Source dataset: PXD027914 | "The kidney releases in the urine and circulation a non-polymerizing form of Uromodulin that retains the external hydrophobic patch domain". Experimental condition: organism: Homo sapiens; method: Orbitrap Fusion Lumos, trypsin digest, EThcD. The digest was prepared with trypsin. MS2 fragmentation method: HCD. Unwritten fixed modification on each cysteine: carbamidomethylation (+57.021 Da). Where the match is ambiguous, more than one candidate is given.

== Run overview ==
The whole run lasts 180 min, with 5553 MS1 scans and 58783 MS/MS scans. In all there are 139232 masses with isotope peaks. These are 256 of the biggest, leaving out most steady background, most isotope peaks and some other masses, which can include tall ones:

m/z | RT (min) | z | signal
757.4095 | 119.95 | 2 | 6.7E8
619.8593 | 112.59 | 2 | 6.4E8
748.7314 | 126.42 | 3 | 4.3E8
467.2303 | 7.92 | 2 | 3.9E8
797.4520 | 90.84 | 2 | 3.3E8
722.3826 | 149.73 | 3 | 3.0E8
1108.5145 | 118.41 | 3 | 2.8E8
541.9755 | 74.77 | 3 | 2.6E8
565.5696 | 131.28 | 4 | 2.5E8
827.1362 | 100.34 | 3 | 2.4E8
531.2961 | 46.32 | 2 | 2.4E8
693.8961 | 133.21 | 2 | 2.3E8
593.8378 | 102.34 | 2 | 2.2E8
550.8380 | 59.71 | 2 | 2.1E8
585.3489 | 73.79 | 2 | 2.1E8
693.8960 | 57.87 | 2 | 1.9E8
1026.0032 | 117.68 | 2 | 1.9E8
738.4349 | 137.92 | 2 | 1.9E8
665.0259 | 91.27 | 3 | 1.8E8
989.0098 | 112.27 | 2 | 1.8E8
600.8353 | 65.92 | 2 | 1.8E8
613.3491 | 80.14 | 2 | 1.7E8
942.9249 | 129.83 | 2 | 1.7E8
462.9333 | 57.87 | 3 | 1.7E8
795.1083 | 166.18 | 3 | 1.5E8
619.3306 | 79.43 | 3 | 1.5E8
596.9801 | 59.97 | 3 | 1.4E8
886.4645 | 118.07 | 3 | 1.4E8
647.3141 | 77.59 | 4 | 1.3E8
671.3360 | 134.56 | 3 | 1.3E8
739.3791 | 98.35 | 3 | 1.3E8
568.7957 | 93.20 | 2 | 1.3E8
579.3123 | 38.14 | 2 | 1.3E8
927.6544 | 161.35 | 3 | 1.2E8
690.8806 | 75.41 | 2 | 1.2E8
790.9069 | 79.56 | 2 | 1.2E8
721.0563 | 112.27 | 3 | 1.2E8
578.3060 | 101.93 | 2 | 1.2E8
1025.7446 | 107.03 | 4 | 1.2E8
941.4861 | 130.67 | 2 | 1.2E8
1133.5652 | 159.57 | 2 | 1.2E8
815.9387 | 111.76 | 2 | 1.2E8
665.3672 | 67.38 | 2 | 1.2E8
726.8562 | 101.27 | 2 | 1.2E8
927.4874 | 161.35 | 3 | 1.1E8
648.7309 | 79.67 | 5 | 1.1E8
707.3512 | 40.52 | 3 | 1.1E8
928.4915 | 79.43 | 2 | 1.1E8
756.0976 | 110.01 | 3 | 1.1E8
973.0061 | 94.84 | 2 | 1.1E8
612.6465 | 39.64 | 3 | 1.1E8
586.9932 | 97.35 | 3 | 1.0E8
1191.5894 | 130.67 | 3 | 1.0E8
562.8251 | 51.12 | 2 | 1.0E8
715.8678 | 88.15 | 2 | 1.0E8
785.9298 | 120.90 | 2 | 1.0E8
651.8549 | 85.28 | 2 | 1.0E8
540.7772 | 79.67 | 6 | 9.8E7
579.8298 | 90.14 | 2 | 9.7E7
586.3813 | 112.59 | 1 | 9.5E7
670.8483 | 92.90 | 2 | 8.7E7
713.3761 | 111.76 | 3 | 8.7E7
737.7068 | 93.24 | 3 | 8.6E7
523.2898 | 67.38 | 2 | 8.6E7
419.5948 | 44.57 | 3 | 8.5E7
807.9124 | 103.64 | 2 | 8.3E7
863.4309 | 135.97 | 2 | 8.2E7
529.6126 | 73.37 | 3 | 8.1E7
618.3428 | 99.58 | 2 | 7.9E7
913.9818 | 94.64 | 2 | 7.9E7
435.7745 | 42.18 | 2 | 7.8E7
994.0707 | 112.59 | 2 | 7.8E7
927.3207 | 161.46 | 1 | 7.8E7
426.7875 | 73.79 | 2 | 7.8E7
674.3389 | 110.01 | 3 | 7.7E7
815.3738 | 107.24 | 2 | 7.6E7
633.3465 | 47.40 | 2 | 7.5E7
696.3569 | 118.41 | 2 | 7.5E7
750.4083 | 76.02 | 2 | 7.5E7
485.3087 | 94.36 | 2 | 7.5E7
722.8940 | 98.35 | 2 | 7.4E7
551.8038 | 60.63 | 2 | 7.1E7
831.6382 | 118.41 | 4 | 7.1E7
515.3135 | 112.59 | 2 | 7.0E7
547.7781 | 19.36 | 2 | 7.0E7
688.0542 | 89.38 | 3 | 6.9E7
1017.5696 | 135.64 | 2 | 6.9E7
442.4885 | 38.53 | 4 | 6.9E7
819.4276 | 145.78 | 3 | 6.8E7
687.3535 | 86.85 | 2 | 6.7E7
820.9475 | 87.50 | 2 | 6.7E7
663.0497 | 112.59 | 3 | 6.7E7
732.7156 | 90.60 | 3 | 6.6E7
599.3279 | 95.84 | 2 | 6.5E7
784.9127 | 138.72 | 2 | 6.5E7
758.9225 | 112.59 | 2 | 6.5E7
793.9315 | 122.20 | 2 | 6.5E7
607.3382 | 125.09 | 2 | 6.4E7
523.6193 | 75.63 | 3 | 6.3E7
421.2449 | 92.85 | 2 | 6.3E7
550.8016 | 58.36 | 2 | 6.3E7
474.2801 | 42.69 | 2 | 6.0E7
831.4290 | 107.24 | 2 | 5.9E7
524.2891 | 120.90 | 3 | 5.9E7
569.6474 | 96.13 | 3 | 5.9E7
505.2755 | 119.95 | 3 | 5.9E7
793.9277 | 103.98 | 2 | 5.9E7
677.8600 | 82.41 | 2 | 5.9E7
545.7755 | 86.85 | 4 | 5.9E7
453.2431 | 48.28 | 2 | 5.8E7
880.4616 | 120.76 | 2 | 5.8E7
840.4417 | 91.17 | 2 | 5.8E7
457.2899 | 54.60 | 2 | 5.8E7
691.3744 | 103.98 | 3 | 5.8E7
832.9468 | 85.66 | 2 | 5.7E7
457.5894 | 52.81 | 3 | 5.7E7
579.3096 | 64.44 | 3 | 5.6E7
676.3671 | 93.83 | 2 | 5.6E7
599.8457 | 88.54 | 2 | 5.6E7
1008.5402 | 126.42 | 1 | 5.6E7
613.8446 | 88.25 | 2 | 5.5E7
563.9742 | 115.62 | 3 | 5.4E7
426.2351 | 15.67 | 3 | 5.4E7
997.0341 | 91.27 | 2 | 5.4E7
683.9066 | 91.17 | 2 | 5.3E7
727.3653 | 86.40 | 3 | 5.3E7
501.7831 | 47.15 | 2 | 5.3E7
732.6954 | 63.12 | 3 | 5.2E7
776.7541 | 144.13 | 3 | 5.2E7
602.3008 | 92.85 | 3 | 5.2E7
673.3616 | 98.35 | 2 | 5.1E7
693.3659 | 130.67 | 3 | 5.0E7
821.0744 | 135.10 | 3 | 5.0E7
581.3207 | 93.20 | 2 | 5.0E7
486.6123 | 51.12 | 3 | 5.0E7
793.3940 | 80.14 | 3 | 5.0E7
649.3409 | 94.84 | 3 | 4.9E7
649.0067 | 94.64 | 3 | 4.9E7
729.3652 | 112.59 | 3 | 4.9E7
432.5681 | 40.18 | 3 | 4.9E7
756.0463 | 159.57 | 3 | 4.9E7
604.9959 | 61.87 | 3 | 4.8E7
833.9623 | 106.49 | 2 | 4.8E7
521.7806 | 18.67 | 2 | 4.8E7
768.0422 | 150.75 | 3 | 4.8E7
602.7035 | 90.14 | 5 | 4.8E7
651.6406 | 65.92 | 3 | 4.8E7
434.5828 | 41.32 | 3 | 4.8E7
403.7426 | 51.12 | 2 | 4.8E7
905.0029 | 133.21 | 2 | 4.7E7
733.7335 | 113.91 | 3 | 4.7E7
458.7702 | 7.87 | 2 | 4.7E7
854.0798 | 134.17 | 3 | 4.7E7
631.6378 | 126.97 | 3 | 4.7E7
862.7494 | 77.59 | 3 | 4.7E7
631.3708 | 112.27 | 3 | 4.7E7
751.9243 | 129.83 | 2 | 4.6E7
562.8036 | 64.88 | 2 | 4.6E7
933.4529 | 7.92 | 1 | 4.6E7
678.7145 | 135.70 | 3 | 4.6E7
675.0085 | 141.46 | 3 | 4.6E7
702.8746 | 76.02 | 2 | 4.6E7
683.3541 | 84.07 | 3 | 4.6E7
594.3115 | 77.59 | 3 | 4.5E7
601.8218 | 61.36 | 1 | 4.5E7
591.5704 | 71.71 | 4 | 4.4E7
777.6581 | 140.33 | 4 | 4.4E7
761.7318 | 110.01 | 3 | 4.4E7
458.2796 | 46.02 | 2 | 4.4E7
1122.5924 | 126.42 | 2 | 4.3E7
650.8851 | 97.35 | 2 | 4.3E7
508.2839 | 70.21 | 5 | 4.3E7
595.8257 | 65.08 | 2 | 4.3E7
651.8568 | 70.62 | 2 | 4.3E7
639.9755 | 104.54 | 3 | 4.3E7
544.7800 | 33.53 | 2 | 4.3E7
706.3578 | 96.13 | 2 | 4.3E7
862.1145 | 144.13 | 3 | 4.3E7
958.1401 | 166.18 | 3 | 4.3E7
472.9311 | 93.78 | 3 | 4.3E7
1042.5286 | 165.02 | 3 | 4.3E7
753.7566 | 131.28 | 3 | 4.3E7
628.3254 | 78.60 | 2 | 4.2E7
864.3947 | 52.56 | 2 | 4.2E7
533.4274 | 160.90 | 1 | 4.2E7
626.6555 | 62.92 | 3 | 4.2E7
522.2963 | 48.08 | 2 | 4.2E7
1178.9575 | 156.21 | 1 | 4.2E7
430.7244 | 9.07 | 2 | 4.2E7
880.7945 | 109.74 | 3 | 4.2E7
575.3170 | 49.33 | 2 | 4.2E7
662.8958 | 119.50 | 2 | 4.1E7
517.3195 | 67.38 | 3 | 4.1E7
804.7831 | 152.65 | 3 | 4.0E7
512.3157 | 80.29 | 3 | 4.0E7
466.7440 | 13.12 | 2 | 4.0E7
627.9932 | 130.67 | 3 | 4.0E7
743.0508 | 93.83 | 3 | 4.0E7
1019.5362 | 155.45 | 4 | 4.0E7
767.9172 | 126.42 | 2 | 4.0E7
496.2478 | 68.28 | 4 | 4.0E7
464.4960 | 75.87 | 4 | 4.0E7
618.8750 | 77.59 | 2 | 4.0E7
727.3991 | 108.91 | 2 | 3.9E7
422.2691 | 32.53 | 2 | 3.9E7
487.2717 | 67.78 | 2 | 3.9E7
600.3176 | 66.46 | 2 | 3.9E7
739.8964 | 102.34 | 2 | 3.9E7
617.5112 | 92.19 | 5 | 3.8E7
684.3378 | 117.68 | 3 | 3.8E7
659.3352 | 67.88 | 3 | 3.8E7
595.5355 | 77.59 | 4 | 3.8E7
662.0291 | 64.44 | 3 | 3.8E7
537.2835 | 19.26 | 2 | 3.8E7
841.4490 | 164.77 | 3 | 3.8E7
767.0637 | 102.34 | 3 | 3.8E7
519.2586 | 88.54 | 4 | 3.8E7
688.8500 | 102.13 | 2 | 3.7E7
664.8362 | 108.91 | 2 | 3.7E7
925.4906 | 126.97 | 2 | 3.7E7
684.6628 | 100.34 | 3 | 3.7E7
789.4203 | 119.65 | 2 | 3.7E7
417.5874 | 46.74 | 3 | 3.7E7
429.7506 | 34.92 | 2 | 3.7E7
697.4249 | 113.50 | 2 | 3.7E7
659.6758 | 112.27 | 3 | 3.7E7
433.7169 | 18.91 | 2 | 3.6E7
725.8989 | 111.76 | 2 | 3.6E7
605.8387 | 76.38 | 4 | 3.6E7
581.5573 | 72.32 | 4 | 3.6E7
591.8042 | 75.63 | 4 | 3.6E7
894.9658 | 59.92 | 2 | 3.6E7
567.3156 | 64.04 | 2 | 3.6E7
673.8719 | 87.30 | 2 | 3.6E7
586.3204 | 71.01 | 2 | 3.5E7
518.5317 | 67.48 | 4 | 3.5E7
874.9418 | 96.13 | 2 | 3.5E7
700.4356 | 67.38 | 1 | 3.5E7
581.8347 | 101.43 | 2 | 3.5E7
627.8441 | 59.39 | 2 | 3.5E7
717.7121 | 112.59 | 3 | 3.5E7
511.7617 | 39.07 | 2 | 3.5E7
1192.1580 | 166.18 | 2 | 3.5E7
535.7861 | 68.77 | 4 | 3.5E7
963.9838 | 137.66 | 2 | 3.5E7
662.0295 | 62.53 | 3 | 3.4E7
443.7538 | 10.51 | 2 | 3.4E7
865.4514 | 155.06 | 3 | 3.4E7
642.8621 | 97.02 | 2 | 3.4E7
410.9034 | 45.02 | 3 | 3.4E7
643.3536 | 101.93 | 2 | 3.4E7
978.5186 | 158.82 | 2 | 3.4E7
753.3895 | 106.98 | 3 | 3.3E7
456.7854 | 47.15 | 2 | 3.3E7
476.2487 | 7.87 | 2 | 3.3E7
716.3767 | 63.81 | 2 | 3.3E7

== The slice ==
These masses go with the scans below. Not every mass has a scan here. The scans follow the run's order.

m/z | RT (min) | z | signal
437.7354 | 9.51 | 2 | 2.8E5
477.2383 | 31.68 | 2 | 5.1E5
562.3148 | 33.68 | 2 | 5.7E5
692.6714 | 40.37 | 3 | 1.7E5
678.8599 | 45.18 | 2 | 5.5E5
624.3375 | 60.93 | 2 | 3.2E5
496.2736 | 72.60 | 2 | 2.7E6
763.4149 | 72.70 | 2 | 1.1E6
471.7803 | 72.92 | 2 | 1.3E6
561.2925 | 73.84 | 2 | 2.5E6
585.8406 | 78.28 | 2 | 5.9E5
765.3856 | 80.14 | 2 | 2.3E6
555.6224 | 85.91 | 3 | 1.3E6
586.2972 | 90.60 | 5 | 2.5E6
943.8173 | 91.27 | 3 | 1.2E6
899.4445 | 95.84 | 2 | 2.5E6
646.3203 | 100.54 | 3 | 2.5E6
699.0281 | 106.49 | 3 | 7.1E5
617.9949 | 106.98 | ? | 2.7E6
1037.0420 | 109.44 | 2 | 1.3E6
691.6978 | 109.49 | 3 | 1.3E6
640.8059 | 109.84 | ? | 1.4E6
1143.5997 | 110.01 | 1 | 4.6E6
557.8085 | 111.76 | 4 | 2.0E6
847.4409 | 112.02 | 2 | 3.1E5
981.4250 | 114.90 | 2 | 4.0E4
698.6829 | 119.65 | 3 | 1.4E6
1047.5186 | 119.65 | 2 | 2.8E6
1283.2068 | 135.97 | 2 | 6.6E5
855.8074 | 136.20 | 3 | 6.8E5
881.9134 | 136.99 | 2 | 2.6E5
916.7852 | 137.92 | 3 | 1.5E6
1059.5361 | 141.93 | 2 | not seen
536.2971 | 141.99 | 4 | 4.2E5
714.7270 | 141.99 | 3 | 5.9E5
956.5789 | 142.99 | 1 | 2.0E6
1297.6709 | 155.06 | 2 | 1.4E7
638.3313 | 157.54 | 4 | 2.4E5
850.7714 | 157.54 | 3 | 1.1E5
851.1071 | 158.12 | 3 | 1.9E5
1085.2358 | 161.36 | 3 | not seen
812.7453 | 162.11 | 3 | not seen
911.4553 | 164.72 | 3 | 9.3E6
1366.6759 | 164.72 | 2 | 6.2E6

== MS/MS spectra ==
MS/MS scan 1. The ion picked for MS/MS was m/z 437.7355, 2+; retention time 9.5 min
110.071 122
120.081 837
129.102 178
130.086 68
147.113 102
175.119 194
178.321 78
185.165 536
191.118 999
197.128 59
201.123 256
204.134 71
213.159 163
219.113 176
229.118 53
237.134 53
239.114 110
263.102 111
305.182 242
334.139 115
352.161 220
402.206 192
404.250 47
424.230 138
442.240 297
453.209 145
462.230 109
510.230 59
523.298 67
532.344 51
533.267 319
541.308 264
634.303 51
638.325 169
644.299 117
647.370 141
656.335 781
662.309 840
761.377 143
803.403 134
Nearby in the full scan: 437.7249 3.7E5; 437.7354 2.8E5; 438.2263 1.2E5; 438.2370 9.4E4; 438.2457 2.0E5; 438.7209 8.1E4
Peptide call: LVEAGTER [high, 99%]
Matched peaks:
175.119: y1+
185.165: a2+
213.159: b2+
462.230: y4+
533.267: y5+
644.299: y6-H2O+
662.309: y6+
761.377: y7+
Another precursor seems to contribute: AFDVHTGK [z=2] - y1+ 147.113, y2+ 204.134, b2+ 219.113, y3+ 305.182, b3+ 334.139, y4+ 442.240, y5+ 541.308, y6+ 656.335, y7+ 803.403

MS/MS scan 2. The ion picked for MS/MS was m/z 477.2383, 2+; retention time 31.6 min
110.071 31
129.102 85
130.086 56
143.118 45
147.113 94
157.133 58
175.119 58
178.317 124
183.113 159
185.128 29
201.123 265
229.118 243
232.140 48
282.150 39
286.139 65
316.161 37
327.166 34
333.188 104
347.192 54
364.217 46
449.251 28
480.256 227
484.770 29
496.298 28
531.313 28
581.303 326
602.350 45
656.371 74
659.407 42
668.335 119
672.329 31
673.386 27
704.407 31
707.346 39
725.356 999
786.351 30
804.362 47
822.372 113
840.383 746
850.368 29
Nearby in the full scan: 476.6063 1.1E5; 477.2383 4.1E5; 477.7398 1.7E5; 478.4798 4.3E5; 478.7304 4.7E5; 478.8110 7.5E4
Peptide call: LDGSTFTGR [high, 99%]
Matched peaks:
175.119: y1+
201.123: a2+
229.118: b2+
232.140: y2+
282.150: y5-H2O++
286.139: b3+
316.161: y3-NH3+
333.188: y3+
480.256: y4+
581.303: y5+
668.335: y6+
707.346: y7-H2O+
725.356: y7+
822.372: y8-H2O+
840.383: y8+
Another precursor seems to contribute: MRKPELAAAIAEK [z=3] - y1+ 147.113, y3+ 347.192, y5+ 531.313, y6+ 602.350, y7+ 673.386

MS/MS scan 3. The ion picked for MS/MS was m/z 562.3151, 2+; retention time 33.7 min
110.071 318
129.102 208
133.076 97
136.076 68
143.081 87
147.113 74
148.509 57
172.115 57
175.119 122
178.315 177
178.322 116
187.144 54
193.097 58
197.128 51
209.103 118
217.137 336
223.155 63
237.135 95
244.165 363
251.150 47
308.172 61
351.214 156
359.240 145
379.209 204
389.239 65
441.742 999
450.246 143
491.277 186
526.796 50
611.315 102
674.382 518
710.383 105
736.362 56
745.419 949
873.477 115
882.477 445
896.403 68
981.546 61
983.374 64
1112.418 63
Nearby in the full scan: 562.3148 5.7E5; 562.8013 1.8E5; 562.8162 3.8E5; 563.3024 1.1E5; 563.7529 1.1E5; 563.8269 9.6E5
Peptide call: AAVHALSDALR [high, 99%]
Matched peaks:
110.071: H immonium
143.081: b2+
175.119: y1+
209.103: int(HA)
237.135: int(VH)
308.172: int(AVH)
351.214: a4+
359.240: y3+
379.209: b4+
441.742: y8++
450.246: b5+
491.277: y9++
526.796: y10++
674.382: y6+
745.419: y7+
882.477: y8+
981.546: y9+

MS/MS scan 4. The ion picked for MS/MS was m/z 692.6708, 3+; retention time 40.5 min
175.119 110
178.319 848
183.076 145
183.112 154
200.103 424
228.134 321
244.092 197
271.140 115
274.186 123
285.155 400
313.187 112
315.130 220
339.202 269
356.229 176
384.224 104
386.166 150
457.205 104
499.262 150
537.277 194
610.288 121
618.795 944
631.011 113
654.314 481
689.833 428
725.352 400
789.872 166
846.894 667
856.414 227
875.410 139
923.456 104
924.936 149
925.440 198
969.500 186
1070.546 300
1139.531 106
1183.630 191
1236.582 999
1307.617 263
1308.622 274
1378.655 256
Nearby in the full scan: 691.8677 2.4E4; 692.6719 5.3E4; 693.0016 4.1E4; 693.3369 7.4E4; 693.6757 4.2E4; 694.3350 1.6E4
Peptide call: LNGVNEAAAPTDEEKAQYR [high, 99%]
Matched peaks:
175.119: y1+
200.103: int(AQ)
228.134: b2+
244.092: int(NE)
271.140: int(NGV)
285.155: b3+
315.130: int(NEA)
356.229: a4+
384.224: b4+
386.166: int(NEAA)
537.277: y4+
610.288: b6-NH3+
618.795: y10++
654.314: y11++
689.833: y12++
725.352: y13++
789.872: y14++
846.894: y15++
923.456: y7+
924.936: y17++
925.440: y17++ M+1
1139.531: y9+
1236.582: y10+
1307.617: y11+
1308.622: y11+ M+1
1378.655: y12+

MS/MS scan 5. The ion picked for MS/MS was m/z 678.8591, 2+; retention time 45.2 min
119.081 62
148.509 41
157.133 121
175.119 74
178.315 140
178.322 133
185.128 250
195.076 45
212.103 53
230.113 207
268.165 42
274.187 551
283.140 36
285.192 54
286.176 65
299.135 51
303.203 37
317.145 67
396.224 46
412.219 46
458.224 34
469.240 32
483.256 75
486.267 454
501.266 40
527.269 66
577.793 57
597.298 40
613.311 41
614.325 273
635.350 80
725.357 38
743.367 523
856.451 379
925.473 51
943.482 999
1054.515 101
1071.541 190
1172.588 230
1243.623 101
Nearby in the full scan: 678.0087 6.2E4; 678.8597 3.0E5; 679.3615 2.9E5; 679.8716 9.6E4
Peptide call: IATQSLEQPDVR [high, 99%]
Matched peaks:
157.133: a2+
175.119: y1+
185.128: b2+
212.103: int(TQ-H2O)
230.113: int(TQ)
268.165: b3-H2O+
274.187: y2+
286.176: b3+
299.135: int(TQS-H2O)
317.145: int(TQS)
396.224: b4-H2O+
458.224: int(QSLE)
469.240: y4-NH3+
483.256: b5-H2O+
486.267: y4+
501.266: b5+
527.269: y9-H2O++
577.793: y10-H2O++
597.298: y5-NH3+
613.311: y11-H2O++
614.325: y5+
725.357: y6-H2O+
743.367: y6+
856.451: y7+
925.473: y8-H2O+
943.482: y8+
1054.515: y9-NH3+
1071.541: y9+
1172.588: y10+
1243.623: y11+

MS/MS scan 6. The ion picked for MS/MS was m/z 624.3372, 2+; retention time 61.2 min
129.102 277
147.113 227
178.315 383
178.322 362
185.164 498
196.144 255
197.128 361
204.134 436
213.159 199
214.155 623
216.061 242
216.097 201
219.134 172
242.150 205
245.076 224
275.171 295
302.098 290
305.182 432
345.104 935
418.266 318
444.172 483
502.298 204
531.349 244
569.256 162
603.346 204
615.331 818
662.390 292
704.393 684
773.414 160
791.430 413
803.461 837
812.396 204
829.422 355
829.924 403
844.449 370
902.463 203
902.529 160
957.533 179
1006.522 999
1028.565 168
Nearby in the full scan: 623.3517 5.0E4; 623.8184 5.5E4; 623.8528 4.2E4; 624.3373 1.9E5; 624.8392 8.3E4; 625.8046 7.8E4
Peptide call: QISQEMLLTGK [high, 99%]
Matched peaks:
129.102: y1-H2O+
147.113: y1+
204.134: y2+
214.155: a2+
242.150: b2+
305.182: y3+
418.266: y4+
531.349: y5+
569.256: b5-NH3+
615.331: p-H2O++
662.390: y6+
773.414: y7-H2O+
791.430: y7+
812.396: b7-H2O+
902.463: y8-NH3+
1006.522: y9+

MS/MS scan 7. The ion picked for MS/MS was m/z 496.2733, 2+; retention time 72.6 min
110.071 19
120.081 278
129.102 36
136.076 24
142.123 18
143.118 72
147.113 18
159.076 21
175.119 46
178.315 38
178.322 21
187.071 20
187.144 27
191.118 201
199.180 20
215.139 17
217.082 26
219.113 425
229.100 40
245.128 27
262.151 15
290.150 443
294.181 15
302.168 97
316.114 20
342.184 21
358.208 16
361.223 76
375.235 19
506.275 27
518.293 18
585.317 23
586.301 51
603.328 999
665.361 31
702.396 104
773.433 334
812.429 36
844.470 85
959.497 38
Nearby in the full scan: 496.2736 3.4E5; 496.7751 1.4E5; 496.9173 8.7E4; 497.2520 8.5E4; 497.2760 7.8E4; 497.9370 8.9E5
Peptide call: FAAVPMLSR [high, 99%]
Matched peaks:
120.081: F immonium
175.119: y1+
191.118: a2+
219.113: b2+
229.100: int(PM)
262.151: y2+
290.150: b3+
302.168: y5++
342.184: int(PML)
358.208: y3-NH3+
375.235: y3+
506.275: y4+
585.317: y5-H2O+
586.301: y5-NH3+
603.328: y5+
702.396: y6+
773.433: y7+
844.470: y8+

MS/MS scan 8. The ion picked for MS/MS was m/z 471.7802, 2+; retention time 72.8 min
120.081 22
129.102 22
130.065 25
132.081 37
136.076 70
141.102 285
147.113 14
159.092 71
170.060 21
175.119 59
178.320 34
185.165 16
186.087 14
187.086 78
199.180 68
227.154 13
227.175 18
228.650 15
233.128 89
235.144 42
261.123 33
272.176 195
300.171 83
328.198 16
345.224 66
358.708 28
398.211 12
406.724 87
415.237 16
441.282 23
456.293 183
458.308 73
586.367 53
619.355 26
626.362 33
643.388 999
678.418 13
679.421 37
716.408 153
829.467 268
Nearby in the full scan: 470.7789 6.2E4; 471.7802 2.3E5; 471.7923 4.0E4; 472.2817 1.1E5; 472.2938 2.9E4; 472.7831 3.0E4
Peptide call: LWGQLGIR [high, 99%]
Matched peaks:
159.092: W immonium
175.119: y1+
186.087: int(GQ)
272.176: a2+
300.171: b2+
328.198: y3-NH3+
345.224: y3+
406.724: y7-NH3++
415.237: y7++
441.282: y4-NH3+
458.308: y4+
586.367: y5+
626.362: y6-NH3+
643.388: y6+
829.467: y7+

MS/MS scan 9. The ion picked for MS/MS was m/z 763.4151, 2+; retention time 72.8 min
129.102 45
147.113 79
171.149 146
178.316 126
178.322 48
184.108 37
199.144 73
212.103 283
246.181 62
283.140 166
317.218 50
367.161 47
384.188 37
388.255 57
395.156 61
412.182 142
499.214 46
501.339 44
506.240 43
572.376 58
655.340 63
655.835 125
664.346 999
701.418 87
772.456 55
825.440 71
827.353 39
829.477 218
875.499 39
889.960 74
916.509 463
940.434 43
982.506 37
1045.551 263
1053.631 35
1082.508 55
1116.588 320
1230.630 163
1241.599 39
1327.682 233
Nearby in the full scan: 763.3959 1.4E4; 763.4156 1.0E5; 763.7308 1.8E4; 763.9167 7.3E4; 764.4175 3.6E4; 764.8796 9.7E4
Peptide call: VVPNAESGAEALAAVK [high, 99%]
Matched peaks:
129.102: y1-H2O+
147.113: y1+
171.149: a2+
184.108: int(PN-CO)
199.144: b2+
212.103: int(PN)
246.181: y2+
283.140: int(PNA)
317.218: y3+
388.255: y4+
412.182: int(PNAE)
499.214: int(PNAES)
501.339: y5+
572.376: y6+
655.340: y14-H2O++
655.835: y14-NH3++
664.346: y14++
701.418: y7+
772.456: y8+
829.477: y9+
916.509: y10+
1045.551: y11+
1116.588: y12+
1230.630: y13+
1327.682: y14+

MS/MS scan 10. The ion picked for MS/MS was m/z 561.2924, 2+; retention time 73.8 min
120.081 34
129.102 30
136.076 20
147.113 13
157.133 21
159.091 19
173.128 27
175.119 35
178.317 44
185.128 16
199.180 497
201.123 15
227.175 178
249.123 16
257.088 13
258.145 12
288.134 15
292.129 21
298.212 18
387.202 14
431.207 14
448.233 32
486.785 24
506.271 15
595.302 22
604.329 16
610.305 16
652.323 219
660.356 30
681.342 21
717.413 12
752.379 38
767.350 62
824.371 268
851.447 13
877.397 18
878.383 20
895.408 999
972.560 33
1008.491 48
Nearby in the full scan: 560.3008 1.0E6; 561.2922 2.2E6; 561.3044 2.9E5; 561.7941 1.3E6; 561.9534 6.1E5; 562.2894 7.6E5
Peptide call: LIAGDGFCLR [high, 99%]
Matched peaks:
120.081: F immonium
157.133: int(IA-CO)
175.119: y1+
185.128: int(IA)
199.180: a2+
227.175: b2+
298.212: b3+
431.207: y3-NH3+
448.233: y3+
595.302: y4+
652.323: y5+
767.350: y6+
824.371: y7+
877.397: y8-H2O+
878.383: y8-NH3+
895.408: y8+
1008.491: y9+

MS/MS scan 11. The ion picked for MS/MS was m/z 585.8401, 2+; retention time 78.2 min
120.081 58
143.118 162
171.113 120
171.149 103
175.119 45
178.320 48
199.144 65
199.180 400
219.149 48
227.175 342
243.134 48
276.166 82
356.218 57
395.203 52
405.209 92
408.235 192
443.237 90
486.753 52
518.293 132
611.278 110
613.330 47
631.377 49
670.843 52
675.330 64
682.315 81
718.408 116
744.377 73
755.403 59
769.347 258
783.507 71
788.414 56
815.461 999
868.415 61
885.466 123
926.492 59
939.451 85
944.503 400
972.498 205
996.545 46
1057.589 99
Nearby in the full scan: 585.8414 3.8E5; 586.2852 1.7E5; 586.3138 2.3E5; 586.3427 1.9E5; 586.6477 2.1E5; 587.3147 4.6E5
Peptide call: ILEPSLLETR [high, 99%]
Matched peaks:
175.119: y1+
199.180: a2+
227.175: b2+
243.134: int(LE)
276.166: y2+
356.218: b3+
405.209: y3+
408.235: y7++
518.293: y4+
631.377: y5+
718.408: y6+
815.461: y7+
926.492: y8-H2O+
944.503: y8+
1057.589: y9+
Another precursor seems to contribute: SSIACNLAAVSASEGYR [z=3] - y3+ 395.203, y5+ 611.278, y6+ 682.315, y7+ 769.347, y8+ 868.415, y9+ 939.451

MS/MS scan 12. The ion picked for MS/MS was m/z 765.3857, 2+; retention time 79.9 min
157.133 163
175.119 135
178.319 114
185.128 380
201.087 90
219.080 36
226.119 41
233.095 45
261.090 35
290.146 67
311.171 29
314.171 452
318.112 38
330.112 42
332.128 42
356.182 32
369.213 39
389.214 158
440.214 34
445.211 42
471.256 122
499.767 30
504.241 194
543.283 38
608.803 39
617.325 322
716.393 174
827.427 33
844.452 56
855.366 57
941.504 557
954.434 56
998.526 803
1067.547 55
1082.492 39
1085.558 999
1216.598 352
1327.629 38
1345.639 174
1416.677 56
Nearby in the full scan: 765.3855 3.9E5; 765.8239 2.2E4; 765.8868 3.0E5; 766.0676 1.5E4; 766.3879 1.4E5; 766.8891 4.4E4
Peptide call: LAEMSGPQVLDVDR [high, 99%]
Matched peaks:
157.133: a2+
175.119: y1+
185.128: b2+
201.087: int(AE)
219.080: int(MS)
226.119: int(PQ)
233.095: int(EM-CO)
261.090: int(EM)
290.146: y2+
314.171: b3+
332.128: int(AEM)
389.214: y3+
445.211: b4+
471.256: y8++
499.767: y9++
504.241: y4+
543.283: y10++
608.803: y11++
617.325: y5+
716.393: y6+
827.427: y7-NH3+
844.452: y7+
941.504: y8+
998.526: y9+
1067.547: y10-H2O+
1085.558: y10+
1216.598: y11+
1327.629: y12-H2O+
1345.639: y12+
1416.677: y13+

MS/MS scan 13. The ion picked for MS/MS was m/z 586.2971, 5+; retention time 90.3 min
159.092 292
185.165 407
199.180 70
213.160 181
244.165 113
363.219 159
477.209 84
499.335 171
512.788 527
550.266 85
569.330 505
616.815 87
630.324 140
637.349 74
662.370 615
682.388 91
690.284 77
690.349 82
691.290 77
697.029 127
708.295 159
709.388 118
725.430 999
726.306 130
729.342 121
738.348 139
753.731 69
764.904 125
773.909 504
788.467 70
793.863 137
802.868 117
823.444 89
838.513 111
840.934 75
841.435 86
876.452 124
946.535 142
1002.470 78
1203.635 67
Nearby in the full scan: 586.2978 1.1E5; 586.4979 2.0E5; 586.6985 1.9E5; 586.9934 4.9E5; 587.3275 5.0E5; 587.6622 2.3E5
Peptide call: ELHDSSGLSIHAGNGEWIWRPLNNPK [fairly high, 90%]
Matched peaks:
159.092: W immonium
244.165: y2+
477.209: b4-H2O+
512.788: y8++
569.330: y9++
630.324: y16+++
662.370: y10++
682.388: y6+
697.029: y18+++
708.295: b7-H2O+
726.306: b7+
729.342: b15-H2O++
738.348: b15++
753.731: y20+++
793.863: b16-H2O++
802.868: b16++
840.934: y14++
841.435: y14++ M+1
876.452: y15++

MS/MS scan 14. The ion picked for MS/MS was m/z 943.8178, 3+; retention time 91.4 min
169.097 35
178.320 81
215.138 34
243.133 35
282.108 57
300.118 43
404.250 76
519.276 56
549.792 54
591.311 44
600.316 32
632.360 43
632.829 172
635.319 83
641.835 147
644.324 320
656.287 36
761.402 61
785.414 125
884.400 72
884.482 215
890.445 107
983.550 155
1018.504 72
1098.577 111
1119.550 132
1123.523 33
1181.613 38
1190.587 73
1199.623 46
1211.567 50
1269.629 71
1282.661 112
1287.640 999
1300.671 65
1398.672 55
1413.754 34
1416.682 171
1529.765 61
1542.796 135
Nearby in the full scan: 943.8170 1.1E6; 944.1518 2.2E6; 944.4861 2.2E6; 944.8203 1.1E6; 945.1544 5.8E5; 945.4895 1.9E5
Peptide call: GINTDKGVVVDTTLEPATQEEIDGTVK [high, 99%]
Matched peaks:
169.097: int(PA)
215.138: int(TL)
243.133: int(LE)
404.250: y4+
519.276: y5+
549.792: b11++
591.311: b12-H2O++
600.316: b12++
632.360: y6+
635.319: y12-H2O++
641.835: b13-H2O++
644.324: y12++
656.287: int(PATQEE)
761.402: y7+
785.414: b8+
884.482: b9+
890.445: y8+
983.550: b10+
1018.504: y9+
1098.577: b11+
1119.550: y10+
1181.613: b12-H2O+
1190.587: y11+
1199.623: b12+
1269.629: y12-H2O+
1282.661: b13-H2O+
1287.640: y12+
1300.671: b13+
1398.672: y13-H2O+
1413.754: b14+
1416.682: y13+
1529.765: y14+
1542.796: b15+

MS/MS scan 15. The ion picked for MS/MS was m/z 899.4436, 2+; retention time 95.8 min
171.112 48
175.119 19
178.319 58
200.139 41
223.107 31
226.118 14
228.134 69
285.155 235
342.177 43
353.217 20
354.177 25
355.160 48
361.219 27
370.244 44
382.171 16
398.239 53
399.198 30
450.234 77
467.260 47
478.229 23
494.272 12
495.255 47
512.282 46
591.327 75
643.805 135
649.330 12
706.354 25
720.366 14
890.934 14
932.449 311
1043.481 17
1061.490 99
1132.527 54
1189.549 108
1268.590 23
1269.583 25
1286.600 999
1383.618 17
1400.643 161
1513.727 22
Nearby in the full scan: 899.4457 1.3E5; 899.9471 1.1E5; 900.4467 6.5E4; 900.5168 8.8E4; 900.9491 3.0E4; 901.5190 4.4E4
Peptide call: GINLNPGAEPEDMVSVR [high, 99%]
Matched peaks:
171.112: b2+
175.119: y1+
200.139: int(IN-CO)
226.118: int(PGA)
228.134: int(IN)
285.155: b3+
342.177: int(NLN)
355.160: int(PGAE)
361.219: y3+
370.244: a4+
398.239: b4+
494.272: b5-H2O+
495.255: b5-NH3+
512.282: b5+
591.327: y5+
643.805: y12++
649.330: b7-NH3+
706.354: y6+
720.366: b8-NH3+
890.934: p-NH3++
932.449: y8+
1043.481: y9-H2O+
1061.490: y9+
1132.527: y10+
1189.549: y11+
1268.590: y12-H2O+
1269.583: y12-NH3+
1286.600: y12+
1383.618: y13-NH3+
1400.643: y13+
1513.727: y14+

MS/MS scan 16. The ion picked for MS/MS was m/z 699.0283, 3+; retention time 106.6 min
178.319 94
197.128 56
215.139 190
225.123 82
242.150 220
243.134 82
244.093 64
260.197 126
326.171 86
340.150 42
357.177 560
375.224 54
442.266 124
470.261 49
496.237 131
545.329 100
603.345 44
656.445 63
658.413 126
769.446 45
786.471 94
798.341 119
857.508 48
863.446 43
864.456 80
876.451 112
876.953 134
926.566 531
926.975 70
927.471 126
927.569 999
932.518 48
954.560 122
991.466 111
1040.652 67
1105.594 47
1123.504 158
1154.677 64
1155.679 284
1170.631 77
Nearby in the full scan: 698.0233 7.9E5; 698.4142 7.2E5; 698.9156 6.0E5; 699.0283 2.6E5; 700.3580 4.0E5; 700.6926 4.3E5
Peptide call: ELTPAEHFTDPAQLAVDIK [high, 99%]
Matched peaks:
215.139: a2+
225.123: b2-H2O+
243.134: b2+
260.197: y2+
326.171: b3-H2O+
375.224: y3+
545.329: y5+
658.413: y6+
769.446: y7-NH3+
786.471: y7+
857.508: y8+
876.451: y16++
876.953: y16++ M+1
926.975: y17++
927.471: y17++ M+1
954.560: y9+
1123.504: b10-H2O+
1170.631: y11+

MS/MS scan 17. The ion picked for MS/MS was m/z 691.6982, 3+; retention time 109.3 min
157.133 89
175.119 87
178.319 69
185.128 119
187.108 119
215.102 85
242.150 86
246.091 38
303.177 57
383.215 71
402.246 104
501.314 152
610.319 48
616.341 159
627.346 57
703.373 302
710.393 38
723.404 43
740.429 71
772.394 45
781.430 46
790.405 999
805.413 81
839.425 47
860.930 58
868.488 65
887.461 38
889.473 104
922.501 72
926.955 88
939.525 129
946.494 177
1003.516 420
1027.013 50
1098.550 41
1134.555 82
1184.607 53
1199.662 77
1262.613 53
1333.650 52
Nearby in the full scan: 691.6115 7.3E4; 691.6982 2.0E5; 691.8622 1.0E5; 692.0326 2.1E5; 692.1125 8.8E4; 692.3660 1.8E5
Peptide call: ALLTNNIAGAMGGVSSDVVQR [high, 99%]
Matched peaks:
157.133: a2+
175.119: y1+
185.128: b2+
187.108: int(VS)
242.150: int(IAG)
246.091: int(MGG)
303.177: y2+
402.246: y3+
501.314: y4+
610.319: b6-NH3+
616.341: y5+
627.346: b6+
703.373: y6+
723.404: b7-NH3+
740.429: b7+
772.394: y7-H2O+
790.405: y7+
868.488: b9+
889.473: y8+
922.501: b10-NH3+
939.525: b10+
946.494: y9+
1003.516: y10+
1134.555: y11+
1184.607: b13+
1262.613: y13+
1333.650: y14+
Another precursor seems to contribute: DVLQLAASLDQGSEHPLAHAIVDHAR [z=4] - b2+ 215.102, y3+ 383.215, y6+ 710.393, y7+ 781.430, y11+ 1199.662

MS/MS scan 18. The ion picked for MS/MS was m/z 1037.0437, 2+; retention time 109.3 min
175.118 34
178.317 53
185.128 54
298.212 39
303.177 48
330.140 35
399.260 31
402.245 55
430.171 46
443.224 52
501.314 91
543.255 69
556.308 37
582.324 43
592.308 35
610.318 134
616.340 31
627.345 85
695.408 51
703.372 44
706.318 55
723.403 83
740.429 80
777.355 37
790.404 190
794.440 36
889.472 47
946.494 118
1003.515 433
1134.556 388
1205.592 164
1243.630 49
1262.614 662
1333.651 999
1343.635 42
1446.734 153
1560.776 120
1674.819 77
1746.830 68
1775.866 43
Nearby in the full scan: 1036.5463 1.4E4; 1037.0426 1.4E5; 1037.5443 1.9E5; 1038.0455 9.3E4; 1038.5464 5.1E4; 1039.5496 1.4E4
Same neutral mass as scan 17, at another charge and at about the same time. The peaks in common include scan 17's y6+, y7+, y8+, y9+, y10+, y11+, y13+ and y14+.
Peptide call: ALLTNNIAGAMGGVSSDVVQR [high, 99%]
Matched peaks:
175.118: y1+
185.128: b2+
298.212: b3+
303.177: y2+
330.140: int(TNN)
399.260: b4+
402.245: y3+
443.224: int(LTNN)
501.314: y4+
610.318: b6-NH3+
616.340: y5+
627.345: b6+
703.372: y6+
723.403: b7-NH3+
740.429: b7+
790.404: y7+
794.440: b8-NH3+
889.472: y8+
946.494: y9+
1003.515: y10+
1134.556: y11+
1205.592: y12+
1262.614: y13+
1333.651: y14+
1446.734: y15+
1560.776: y16+
1674.819: y17+
1775.866: y18+

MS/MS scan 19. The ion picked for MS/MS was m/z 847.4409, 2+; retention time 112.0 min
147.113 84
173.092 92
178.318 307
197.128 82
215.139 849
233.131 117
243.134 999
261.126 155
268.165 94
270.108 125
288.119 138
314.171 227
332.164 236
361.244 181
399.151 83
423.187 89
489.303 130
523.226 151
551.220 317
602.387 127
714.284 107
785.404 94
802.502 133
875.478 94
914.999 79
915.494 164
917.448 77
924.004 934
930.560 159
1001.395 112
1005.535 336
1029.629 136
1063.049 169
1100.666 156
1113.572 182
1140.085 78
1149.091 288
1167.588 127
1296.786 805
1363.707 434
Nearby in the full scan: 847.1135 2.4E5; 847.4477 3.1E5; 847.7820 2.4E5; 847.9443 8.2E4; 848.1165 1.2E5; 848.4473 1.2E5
Peptide call: no confident match
Some peaks fit a peptide that may have been co-isolated: LEATDYPSDNHPVAVQSLLQTIK [z=3] - y1+ 147.113, b2+ 243.134, b3+ 314.171, y3+ 361.244, y4+ 489.303, y5+ 602.387, y7+ 802.502, y8+ 930.560, y9+ 1029.629, y10+ 1100.666, y12+ 1296.786

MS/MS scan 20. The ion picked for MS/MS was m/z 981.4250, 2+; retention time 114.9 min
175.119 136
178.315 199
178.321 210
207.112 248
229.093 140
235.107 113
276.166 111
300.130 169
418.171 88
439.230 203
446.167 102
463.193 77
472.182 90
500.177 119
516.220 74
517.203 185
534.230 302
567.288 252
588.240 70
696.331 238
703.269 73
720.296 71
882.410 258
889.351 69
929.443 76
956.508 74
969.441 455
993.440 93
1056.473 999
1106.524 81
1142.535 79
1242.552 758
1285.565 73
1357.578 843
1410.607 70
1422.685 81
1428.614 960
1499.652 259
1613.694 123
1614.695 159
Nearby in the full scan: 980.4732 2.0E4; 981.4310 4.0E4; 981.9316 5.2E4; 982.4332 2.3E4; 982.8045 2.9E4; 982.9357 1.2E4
Peptide call: SFNNAADWSSWEQYTR [high, 99%]
Matched peaks:
175.119: y1+
207.112: a2+
229.093: int(NN)
235.107: b2+
276.166: y2+
300.130: int(NNA)
439.230: y3+
446.167: b4-NH3+
463.193: b4+
516.220: b5-H2O+
517.203: b5-NH3+
534.230: b5+
567.288: y4+
588.240: b6-NH3+
696.331: y5+
703.269: b7-NH3+
720.296: b7+
882.410: y6+
889.351: b8-NH3+
969.441: y7+
1056.473: y8+
1242.552: y9+
1357.578: y10+
1410.607: y11-H2O+
1428.614: y11+
1499.652: y12+
1613.694: y13+
1614.695: y13+ M+1

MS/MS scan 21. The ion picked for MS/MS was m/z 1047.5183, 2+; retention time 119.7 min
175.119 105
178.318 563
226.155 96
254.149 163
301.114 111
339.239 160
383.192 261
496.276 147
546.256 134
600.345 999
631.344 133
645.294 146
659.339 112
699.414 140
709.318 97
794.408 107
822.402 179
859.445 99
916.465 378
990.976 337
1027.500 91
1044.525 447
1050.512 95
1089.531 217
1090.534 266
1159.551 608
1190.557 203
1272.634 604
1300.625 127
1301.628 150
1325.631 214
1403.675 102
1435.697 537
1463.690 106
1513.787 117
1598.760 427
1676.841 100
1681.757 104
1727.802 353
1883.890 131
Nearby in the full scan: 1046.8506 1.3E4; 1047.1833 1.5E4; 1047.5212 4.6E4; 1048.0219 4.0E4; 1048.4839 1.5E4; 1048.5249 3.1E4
Peptide call: LPGVEYYLDQGCVPGGTLR [high, 99%]
Matched peaks:
175.119: y1+
254.149: int(PGV)
301.114: int(DQG)
383.192: int(PGVE)
496.276: b5+
546.256: int(PGVEY)
600.345: y6+
631.344: a6+
659.339: b6+
699.414: y7+
709.318: int(PGVEYY)
794.408: a7+
822.402: b7+
859.445: y8+
916.465: y9+
990.976: y18++
1027.500: y10-NH3+
1044.525: y10+
1050.512: b9+
1159.551: y11+
1272.634: y12+
1435.697: y13+
1598.760: y14+
1727.802: y15+
1883.890: y17+

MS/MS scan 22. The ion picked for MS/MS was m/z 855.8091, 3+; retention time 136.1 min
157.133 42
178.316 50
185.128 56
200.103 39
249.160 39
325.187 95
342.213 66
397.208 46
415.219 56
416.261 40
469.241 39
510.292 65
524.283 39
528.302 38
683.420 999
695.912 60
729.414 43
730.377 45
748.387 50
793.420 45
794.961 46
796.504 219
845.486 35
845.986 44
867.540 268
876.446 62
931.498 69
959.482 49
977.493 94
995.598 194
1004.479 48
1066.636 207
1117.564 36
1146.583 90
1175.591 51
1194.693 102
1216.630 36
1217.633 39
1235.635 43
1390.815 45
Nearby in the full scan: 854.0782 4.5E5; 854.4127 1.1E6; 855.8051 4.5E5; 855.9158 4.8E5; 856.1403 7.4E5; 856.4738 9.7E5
Peptide call: ALETLGYQTPTPVQAQAIPAVLAGR [high, 99%]
Matched peaks:
157.133: a2+
185.128: b2+
200.103: int(QA)
325.187: int(PVQ)
342.213: y7++
397.208: b4-H2O+
415.219: b4+
416.261: y4+
510.292: b5-H2O+
524.283: int(PVQAQ)
528.302: b5+
683.420: y7+
695.912: y14++
730.377: b7-H2O+
748.387: b7+
794.961: y16++
796.504: y8+
845.486: y17++
845.986: y17++ M+1
867.540: y9+
876.446: b8+
959.482: b9-H2O+
977.493: b9+
995.598: y10+
1066.636: y11+
1175.591: b11+
1194.693: y12+
1390.815: y14+

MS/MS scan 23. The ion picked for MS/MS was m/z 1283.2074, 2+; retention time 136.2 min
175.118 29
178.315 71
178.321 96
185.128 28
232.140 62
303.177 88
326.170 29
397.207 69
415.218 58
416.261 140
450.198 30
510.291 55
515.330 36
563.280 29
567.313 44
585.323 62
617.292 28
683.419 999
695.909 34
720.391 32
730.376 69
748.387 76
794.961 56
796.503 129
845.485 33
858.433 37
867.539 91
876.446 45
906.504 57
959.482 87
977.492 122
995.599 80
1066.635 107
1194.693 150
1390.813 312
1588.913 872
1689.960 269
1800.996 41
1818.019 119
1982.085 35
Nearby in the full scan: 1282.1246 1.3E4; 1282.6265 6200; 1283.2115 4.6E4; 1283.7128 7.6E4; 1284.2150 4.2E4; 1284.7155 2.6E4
The same neutral mass as scan 22, in a different charge state and at about the same time. Recurring here: scan 22's y9+, y10+, y11+, y12+, y14+, y14++, y16++ and y17++.
Peptide call: ALETLGYQTPTPVQAQAIPAVLAGR [high, 99%]
Matched peaks:
175.118: y1+
185.128: b2+
232.140: y2+
303.177: y3+
397.207: b4-H2O+
415.218: b4+
416.261: y4+
450.198: int(GYQT)
510.291: b5-H2O+
515.330: y5+
567.313: b6-H2O+
585.323: b6+
683.419: y7+
695.909: y14++
720.391: a7+
730.376: b7-H2O+
748.387: b7+
794.961: y16++
796.503: y8+
845.485: y17++
858.433: b8-H2O+
867.539: y9+
876.446: b8+
959.482: b9-H2O+
977.492: b9+
995.599: y10+
1066.635: y11+
1194.693: y12+
1390.813: y14+
1588.913: y16+
1689.960: y17+
1800.996: y18-NH3+
1818.019: y18+

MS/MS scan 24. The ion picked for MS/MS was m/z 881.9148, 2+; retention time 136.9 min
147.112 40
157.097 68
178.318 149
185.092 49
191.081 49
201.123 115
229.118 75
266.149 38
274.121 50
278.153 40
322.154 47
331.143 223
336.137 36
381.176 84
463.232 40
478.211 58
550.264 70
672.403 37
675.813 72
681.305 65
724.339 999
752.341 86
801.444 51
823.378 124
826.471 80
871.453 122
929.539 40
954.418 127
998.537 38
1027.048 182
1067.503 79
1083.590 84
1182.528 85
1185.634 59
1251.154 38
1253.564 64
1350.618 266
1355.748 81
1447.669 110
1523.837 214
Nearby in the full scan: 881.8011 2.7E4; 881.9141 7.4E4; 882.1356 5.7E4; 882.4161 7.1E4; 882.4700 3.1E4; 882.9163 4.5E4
Peptide call: DISPPADLMAAMSGQMK [high, 99%]
Matched peaks:
147.112: y1+
157.097: int(SP-CO)
185.092: int(SP)
201.123: a2+
229.118: b2+
266.149: int(PPA)
274.121: int(MAA)
278.153: y2+
381.176: int(PPAD)
463.232: y4+
550.264: y5+
675.813: y13++
681.305: y6+
724.339: y14++
752.341: y7+
823.378: y8+
954.418: y9+
1067.503: y10+
1182.528: y11+
1253.564: y12+
1350.618: y13+
1447.669: y14+

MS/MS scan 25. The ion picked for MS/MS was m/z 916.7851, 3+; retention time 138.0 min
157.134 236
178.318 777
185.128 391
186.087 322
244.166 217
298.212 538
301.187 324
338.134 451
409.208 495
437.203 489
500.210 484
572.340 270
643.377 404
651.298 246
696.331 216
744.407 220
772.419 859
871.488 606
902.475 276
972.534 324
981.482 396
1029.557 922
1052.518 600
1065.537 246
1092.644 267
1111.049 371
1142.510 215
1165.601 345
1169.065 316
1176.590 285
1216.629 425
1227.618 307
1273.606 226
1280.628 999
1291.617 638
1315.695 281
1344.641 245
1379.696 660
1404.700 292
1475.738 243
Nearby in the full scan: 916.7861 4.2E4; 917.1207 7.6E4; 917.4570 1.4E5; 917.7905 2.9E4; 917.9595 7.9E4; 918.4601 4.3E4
Peptide call: NAGQEPIFTDTLALDM[+15.9949]GSVEASLAGPK [fairly high, 90%]
Matched peaks:
186.087: b2+
244.166: y2+
298.212: int(LAL)
301.187: y3+
500.210: b5+
572.340: y6+
643.377: y7+
772.419: y8+
871.488: y9+

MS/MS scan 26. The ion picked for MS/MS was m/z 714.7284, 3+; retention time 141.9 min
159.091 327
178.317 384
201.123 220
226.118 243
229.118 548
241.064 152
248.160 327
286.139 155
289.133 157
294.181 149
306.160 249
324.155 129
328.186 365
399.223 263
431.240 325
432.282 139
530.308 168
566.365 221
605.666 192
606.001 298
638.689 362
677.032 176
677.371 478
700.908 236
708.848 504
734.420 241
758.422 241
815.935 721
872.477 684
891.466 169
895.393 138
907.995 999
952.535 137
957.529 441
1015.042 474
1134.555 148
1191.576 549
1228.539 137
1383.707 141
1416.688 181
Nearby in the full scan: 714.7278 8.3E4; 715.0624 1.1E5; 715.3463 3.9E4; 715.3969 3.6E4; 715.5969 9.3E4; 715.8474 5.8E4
Peptide call: IDVAIDDKDLDRVIEAITK [high, 99%]
Matched peaks:
201.123: a2+
229.118: b2+
248.160: y2+
286.139: int(DVA)
328.186: b3+
399.223: b4+
432.282: y4+
605.666: y16+++
606.001: y16+++ M+1
638.689: y17+++
677.032: y18+++
700.908: y12++
758.422: y13++
815.935: y14++
872.477: y15++
891.466: b16++
907.995: y16++
957.529: y17++
1015.042: y18++
Another precursor seems to contribute: WFNDEKGFGFITPQGGGDDLFVHFK [z=4] - y2+ 294.181, y3+ 431.240, y4+ 530.308, y10+ 1134.555, y11+ 1191.576, b10+ 1228.539, y13+ 1416.688

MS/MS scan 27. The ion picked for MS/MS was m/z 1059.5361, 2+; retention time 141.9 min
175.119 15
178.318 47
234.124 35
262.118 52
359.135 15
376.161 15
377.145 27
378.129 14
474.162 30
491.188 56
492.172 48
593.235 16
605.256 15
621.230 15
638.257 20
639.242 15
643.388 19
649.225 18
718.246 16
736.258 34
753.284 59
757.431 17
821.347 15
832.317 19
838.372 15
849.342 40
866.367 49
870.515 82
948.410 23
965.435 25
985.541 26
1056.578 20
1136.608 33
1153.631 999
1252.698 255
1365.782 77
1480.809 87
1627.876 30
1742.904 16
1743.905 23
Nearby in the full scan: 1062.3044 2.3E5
Peptide call: NFNDFDIVPADLNGQAVLR [high, 99%]
Matched peaks:
175.119: y1+
234.124: a2+
262.118: b2+
359.135: b3-NH3+
376.161: b3+
377.145: int(FND)
378.129: int(DFD)
474.162: b4-NH3+
491.188: b4+
492.172: int(NDFD)
621.230: b5-NH3+
638.257: b5+
643.388: y6+
736.258: b6-NH3+
753.284: b6+
757.431: y7+
838.372: a7+
849.342: b7-NH3+
866.367: b7+
870.515: y8+
948.410: b8-NH3+
965.435: b8+
985.541: y9+
1056.578: y10+
1136.608: y11-NH3+
1153.631: y11+
1252.698: y12+
1365.782: y13+
1480.809: y14+
1627.876: y15+
1742.904: y16+
1743.905: y16+ M+1

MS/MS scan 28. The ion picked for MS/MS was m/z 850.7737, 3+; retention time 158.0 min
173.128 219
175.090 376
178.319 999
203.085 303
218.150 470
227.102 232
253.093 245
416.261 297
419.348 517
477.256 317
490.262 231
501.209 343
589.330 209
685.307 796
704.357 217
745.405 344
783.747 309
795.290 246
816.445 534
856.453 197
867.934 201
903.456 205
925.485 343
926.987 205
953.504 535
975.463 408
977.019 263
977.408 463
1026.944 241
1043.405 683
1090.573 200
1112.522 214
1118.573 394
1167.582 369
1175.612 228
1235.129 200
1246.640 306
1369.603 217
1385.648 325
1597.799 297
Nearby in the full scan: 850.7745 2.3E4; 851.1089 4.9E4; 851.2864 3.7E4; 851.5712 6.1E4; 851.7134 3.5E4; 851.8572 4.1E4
Peptide call: AMLGTLDHGQVFDVLHALIEGDAK [fairly high, 90%]
Matched peaks:
175.090: a2+
203.085: b2+
218.150: y2+
477.256: y9++
745.405: y7+
816.445: y8+
856.453: y16++
867.934: b16++
903.456: b17++
953.504: y9+
1385.648: b13+
1597.799: b15+

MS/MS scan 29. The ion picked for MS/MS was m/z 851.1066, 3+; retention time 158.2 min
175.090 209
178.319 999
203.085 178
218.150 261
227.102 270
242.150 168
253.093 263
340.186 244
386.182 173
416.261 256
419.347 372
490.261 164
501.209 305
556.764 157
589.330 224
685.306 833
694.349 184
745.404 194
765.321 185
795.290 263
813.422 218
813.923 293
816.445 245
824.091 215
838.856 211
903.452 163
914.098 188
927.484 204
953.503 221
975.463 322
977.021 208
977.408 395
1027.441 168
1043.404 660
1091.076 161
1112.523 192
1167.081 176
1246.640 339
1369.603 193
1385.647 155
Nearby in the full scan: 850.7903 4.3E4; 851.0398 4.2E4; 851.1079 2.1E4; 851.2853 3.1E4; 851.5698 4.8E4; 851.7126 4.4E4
Peptide call: AMLGTLDHGQVFDVLHALIEGDAK selected as M+1 [fairly high, 90%]
Matched peaks:
175.090: a2+
203.085: b2+
218.150: y2+
745.404: y7+
816.445: y8+
903.452: b17++
953.503: y9+
1167.081: b22++
1385.647: b13+

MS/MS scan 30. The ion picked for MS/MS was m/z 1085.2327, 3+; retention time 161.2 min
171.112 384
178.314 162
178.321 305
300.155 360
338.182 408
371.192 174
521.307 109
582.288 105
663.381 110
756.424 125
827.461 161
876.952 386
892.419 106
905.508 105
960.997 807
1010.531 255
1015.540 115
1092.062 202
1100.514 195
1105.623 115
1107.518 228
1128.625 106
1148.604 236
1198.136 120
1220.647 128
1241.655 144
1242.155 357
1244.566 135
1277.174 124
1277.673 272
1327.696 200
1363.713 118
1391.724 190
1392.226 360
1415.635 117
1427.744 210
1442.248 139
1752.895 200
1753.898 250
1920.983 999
Peptide call: unknown

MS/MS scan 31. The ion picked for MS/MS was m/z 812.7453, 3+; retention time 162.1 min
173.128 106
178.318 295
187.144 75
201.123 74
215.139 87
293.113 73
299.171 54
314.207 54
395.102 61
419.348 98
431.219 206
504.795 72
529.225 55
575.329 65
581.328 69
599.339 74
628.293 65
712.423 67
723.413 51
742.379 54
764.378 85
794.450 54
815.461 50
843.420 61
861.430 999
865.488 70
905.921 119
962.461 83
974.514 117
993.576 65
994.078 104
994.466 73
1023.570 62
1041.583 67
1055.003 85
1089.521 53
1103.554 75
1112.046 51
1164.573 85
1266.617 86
Peptide call: LTLGQLGSEMELGLHDWLHMR [fairly high, 90%]
Matched peaks:
187.144: a2+
215.139: b2+
742.379: y5+
905.921: y15++
962.461: y16++
994.466: y7+
1055.003: y18++
1164.573: y9+
Another precursor seems to contribute: SILEGVLLDTMYEIPSQSEVSK [z=3] - b2+ 201.123, b3+ 314.207, b6+ 599.339, b7+ 712.423, y7+ 764.378, y8+ 861.430, y9+ 974.514, b10+ 1041.583, y10+ 1103.554, y11+ 1266.617

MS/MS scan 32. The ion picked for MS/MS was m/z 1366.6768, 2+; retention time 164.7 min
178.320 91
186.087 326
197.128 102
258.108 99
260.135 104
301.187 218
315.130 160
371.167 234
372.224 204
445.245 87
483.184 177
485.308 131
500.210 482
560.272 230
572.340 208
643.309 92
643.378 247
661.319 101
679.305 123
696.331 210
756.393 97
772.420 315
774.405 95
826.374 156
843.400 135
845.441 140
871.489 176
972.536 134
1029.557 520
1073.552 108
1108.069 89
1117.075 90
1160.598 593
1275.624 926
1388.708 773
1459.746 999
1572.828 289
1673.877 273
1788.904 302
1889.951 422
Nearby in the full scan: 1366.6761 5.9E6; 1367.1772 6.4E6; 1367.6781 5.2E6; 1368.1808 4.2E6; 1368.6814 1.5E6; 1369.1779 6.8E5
Against scan 25, the neutral mass is about 15.99 Da lighter. The peaks in common include that scan's b2+, b5+, y3+, y6+, y7+, y8+ and y9+.
Peptide call: NAGQEPIFTDTLALDMGSVEASLAGPK [fairly high, 90%]
Matched peaks:
186.087: b2+
301.187: y3+
315.130: int(GQE)
371.167: b4+
372.224: y4+
483.184: b5-NH3+
485.308: y5+
500.210: b5+
572.340: y6+
643.378: y7+
772.420: y8+
871.489: y9+
1108.069: y22-H2O++
1117.075: y22++

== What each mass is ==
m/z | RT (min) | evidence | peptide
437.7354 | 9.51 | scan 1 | LVEAGTER
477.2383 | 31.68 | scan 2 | LDGSTFTGR
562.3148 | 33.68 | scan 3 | AAVHALSDALR
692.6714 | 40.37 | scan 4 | LNGVNEAAAPTDEEKAQYR
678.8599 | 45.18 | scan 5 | IATQSLEQPDVR
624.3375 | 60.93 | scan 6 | QISQEMLLTGK
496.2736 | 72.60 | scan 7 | FAAVPMLSR
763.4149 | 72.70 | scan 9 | VVPNAESGAEALAAVK
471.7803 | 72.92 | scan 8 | LWGQLGIR
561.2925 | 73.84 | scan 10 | LIAGDGFCLR
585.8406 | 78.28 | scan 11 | ILEPSLLETR
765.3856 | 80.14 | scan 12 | LAEMSGPQVLDVDR
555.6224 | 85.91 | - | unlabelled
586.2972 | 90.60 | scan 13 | ELHDSSGLSIHAGNGEWIWRPLNNPK
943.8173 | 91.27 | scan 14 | GINTDKGVVVDTTLEPATQEEIDGTVK
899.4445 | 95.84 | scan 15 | GINLNPGAEPEDMVSVR
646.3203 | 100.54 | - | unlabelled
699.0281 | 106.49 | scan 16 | ELTPAEHFTDPAQLAVDIK
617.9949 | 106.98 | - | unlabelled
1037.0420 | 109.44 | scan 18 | ALLTNNIAGAMGGVSSDVVQR
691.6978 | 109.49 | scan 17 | ALLTNNIAGAMGGVSSDVVQR
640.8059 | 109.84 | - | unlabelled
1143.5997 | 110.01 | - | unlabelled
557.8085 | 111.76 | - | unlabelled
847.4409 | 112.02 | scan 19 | unlabelled
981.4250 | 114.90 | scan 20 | SFNNAADWSSWEQYTR
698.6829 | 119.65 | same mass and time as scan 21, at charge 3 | LPGVEYYLDQGCVPGGTLR
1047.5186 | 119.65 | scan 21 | LPGVEYYLDQGCVPGGTLR
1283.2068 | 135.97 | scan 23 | ALETLGYQTPTPVQAQAIPAVLAGR
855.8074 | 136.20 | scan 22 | ALETLGYQTPTPVQAQAIPAVLAGR
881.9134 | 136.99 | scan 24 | DISPPADLMAAMSGQMK
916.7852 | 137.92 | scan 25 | NAGQEPIFTDTLALDM[+15.9949]GSVEASLAGPK
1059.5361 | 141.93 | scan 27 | NFNDFDIVPADLNGQAVLR
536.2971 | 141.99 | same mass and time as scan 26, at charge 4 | IDVAIDDKDLDRVIEAITK
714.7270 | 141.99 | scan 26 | IDVAIDDKDLDRVIEAITK
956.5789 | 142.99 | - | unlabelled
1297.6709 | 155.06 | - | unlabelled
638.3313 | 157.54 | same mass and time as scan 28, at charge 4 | AMLGTLDHGQVFDVLHALIEGDAK
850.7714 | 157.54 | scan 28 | AMLGTLDHGQVFDVLHALIEGDAK
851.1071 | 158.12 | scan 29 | AMLGTLDHGQVFDVLHALIEGDAK selected as M+1
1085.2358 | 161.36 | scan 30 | unlabelled
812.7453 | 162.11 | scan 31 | LTLGQLGSEMELGLHDWLHMR
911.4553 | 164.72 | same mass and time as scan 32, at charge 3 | NAGQEPIFTDTLALDMGSVEASLAGPK
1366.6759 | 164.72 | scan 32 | NAGQEPIFTDTLALDMGSVEASLAGPK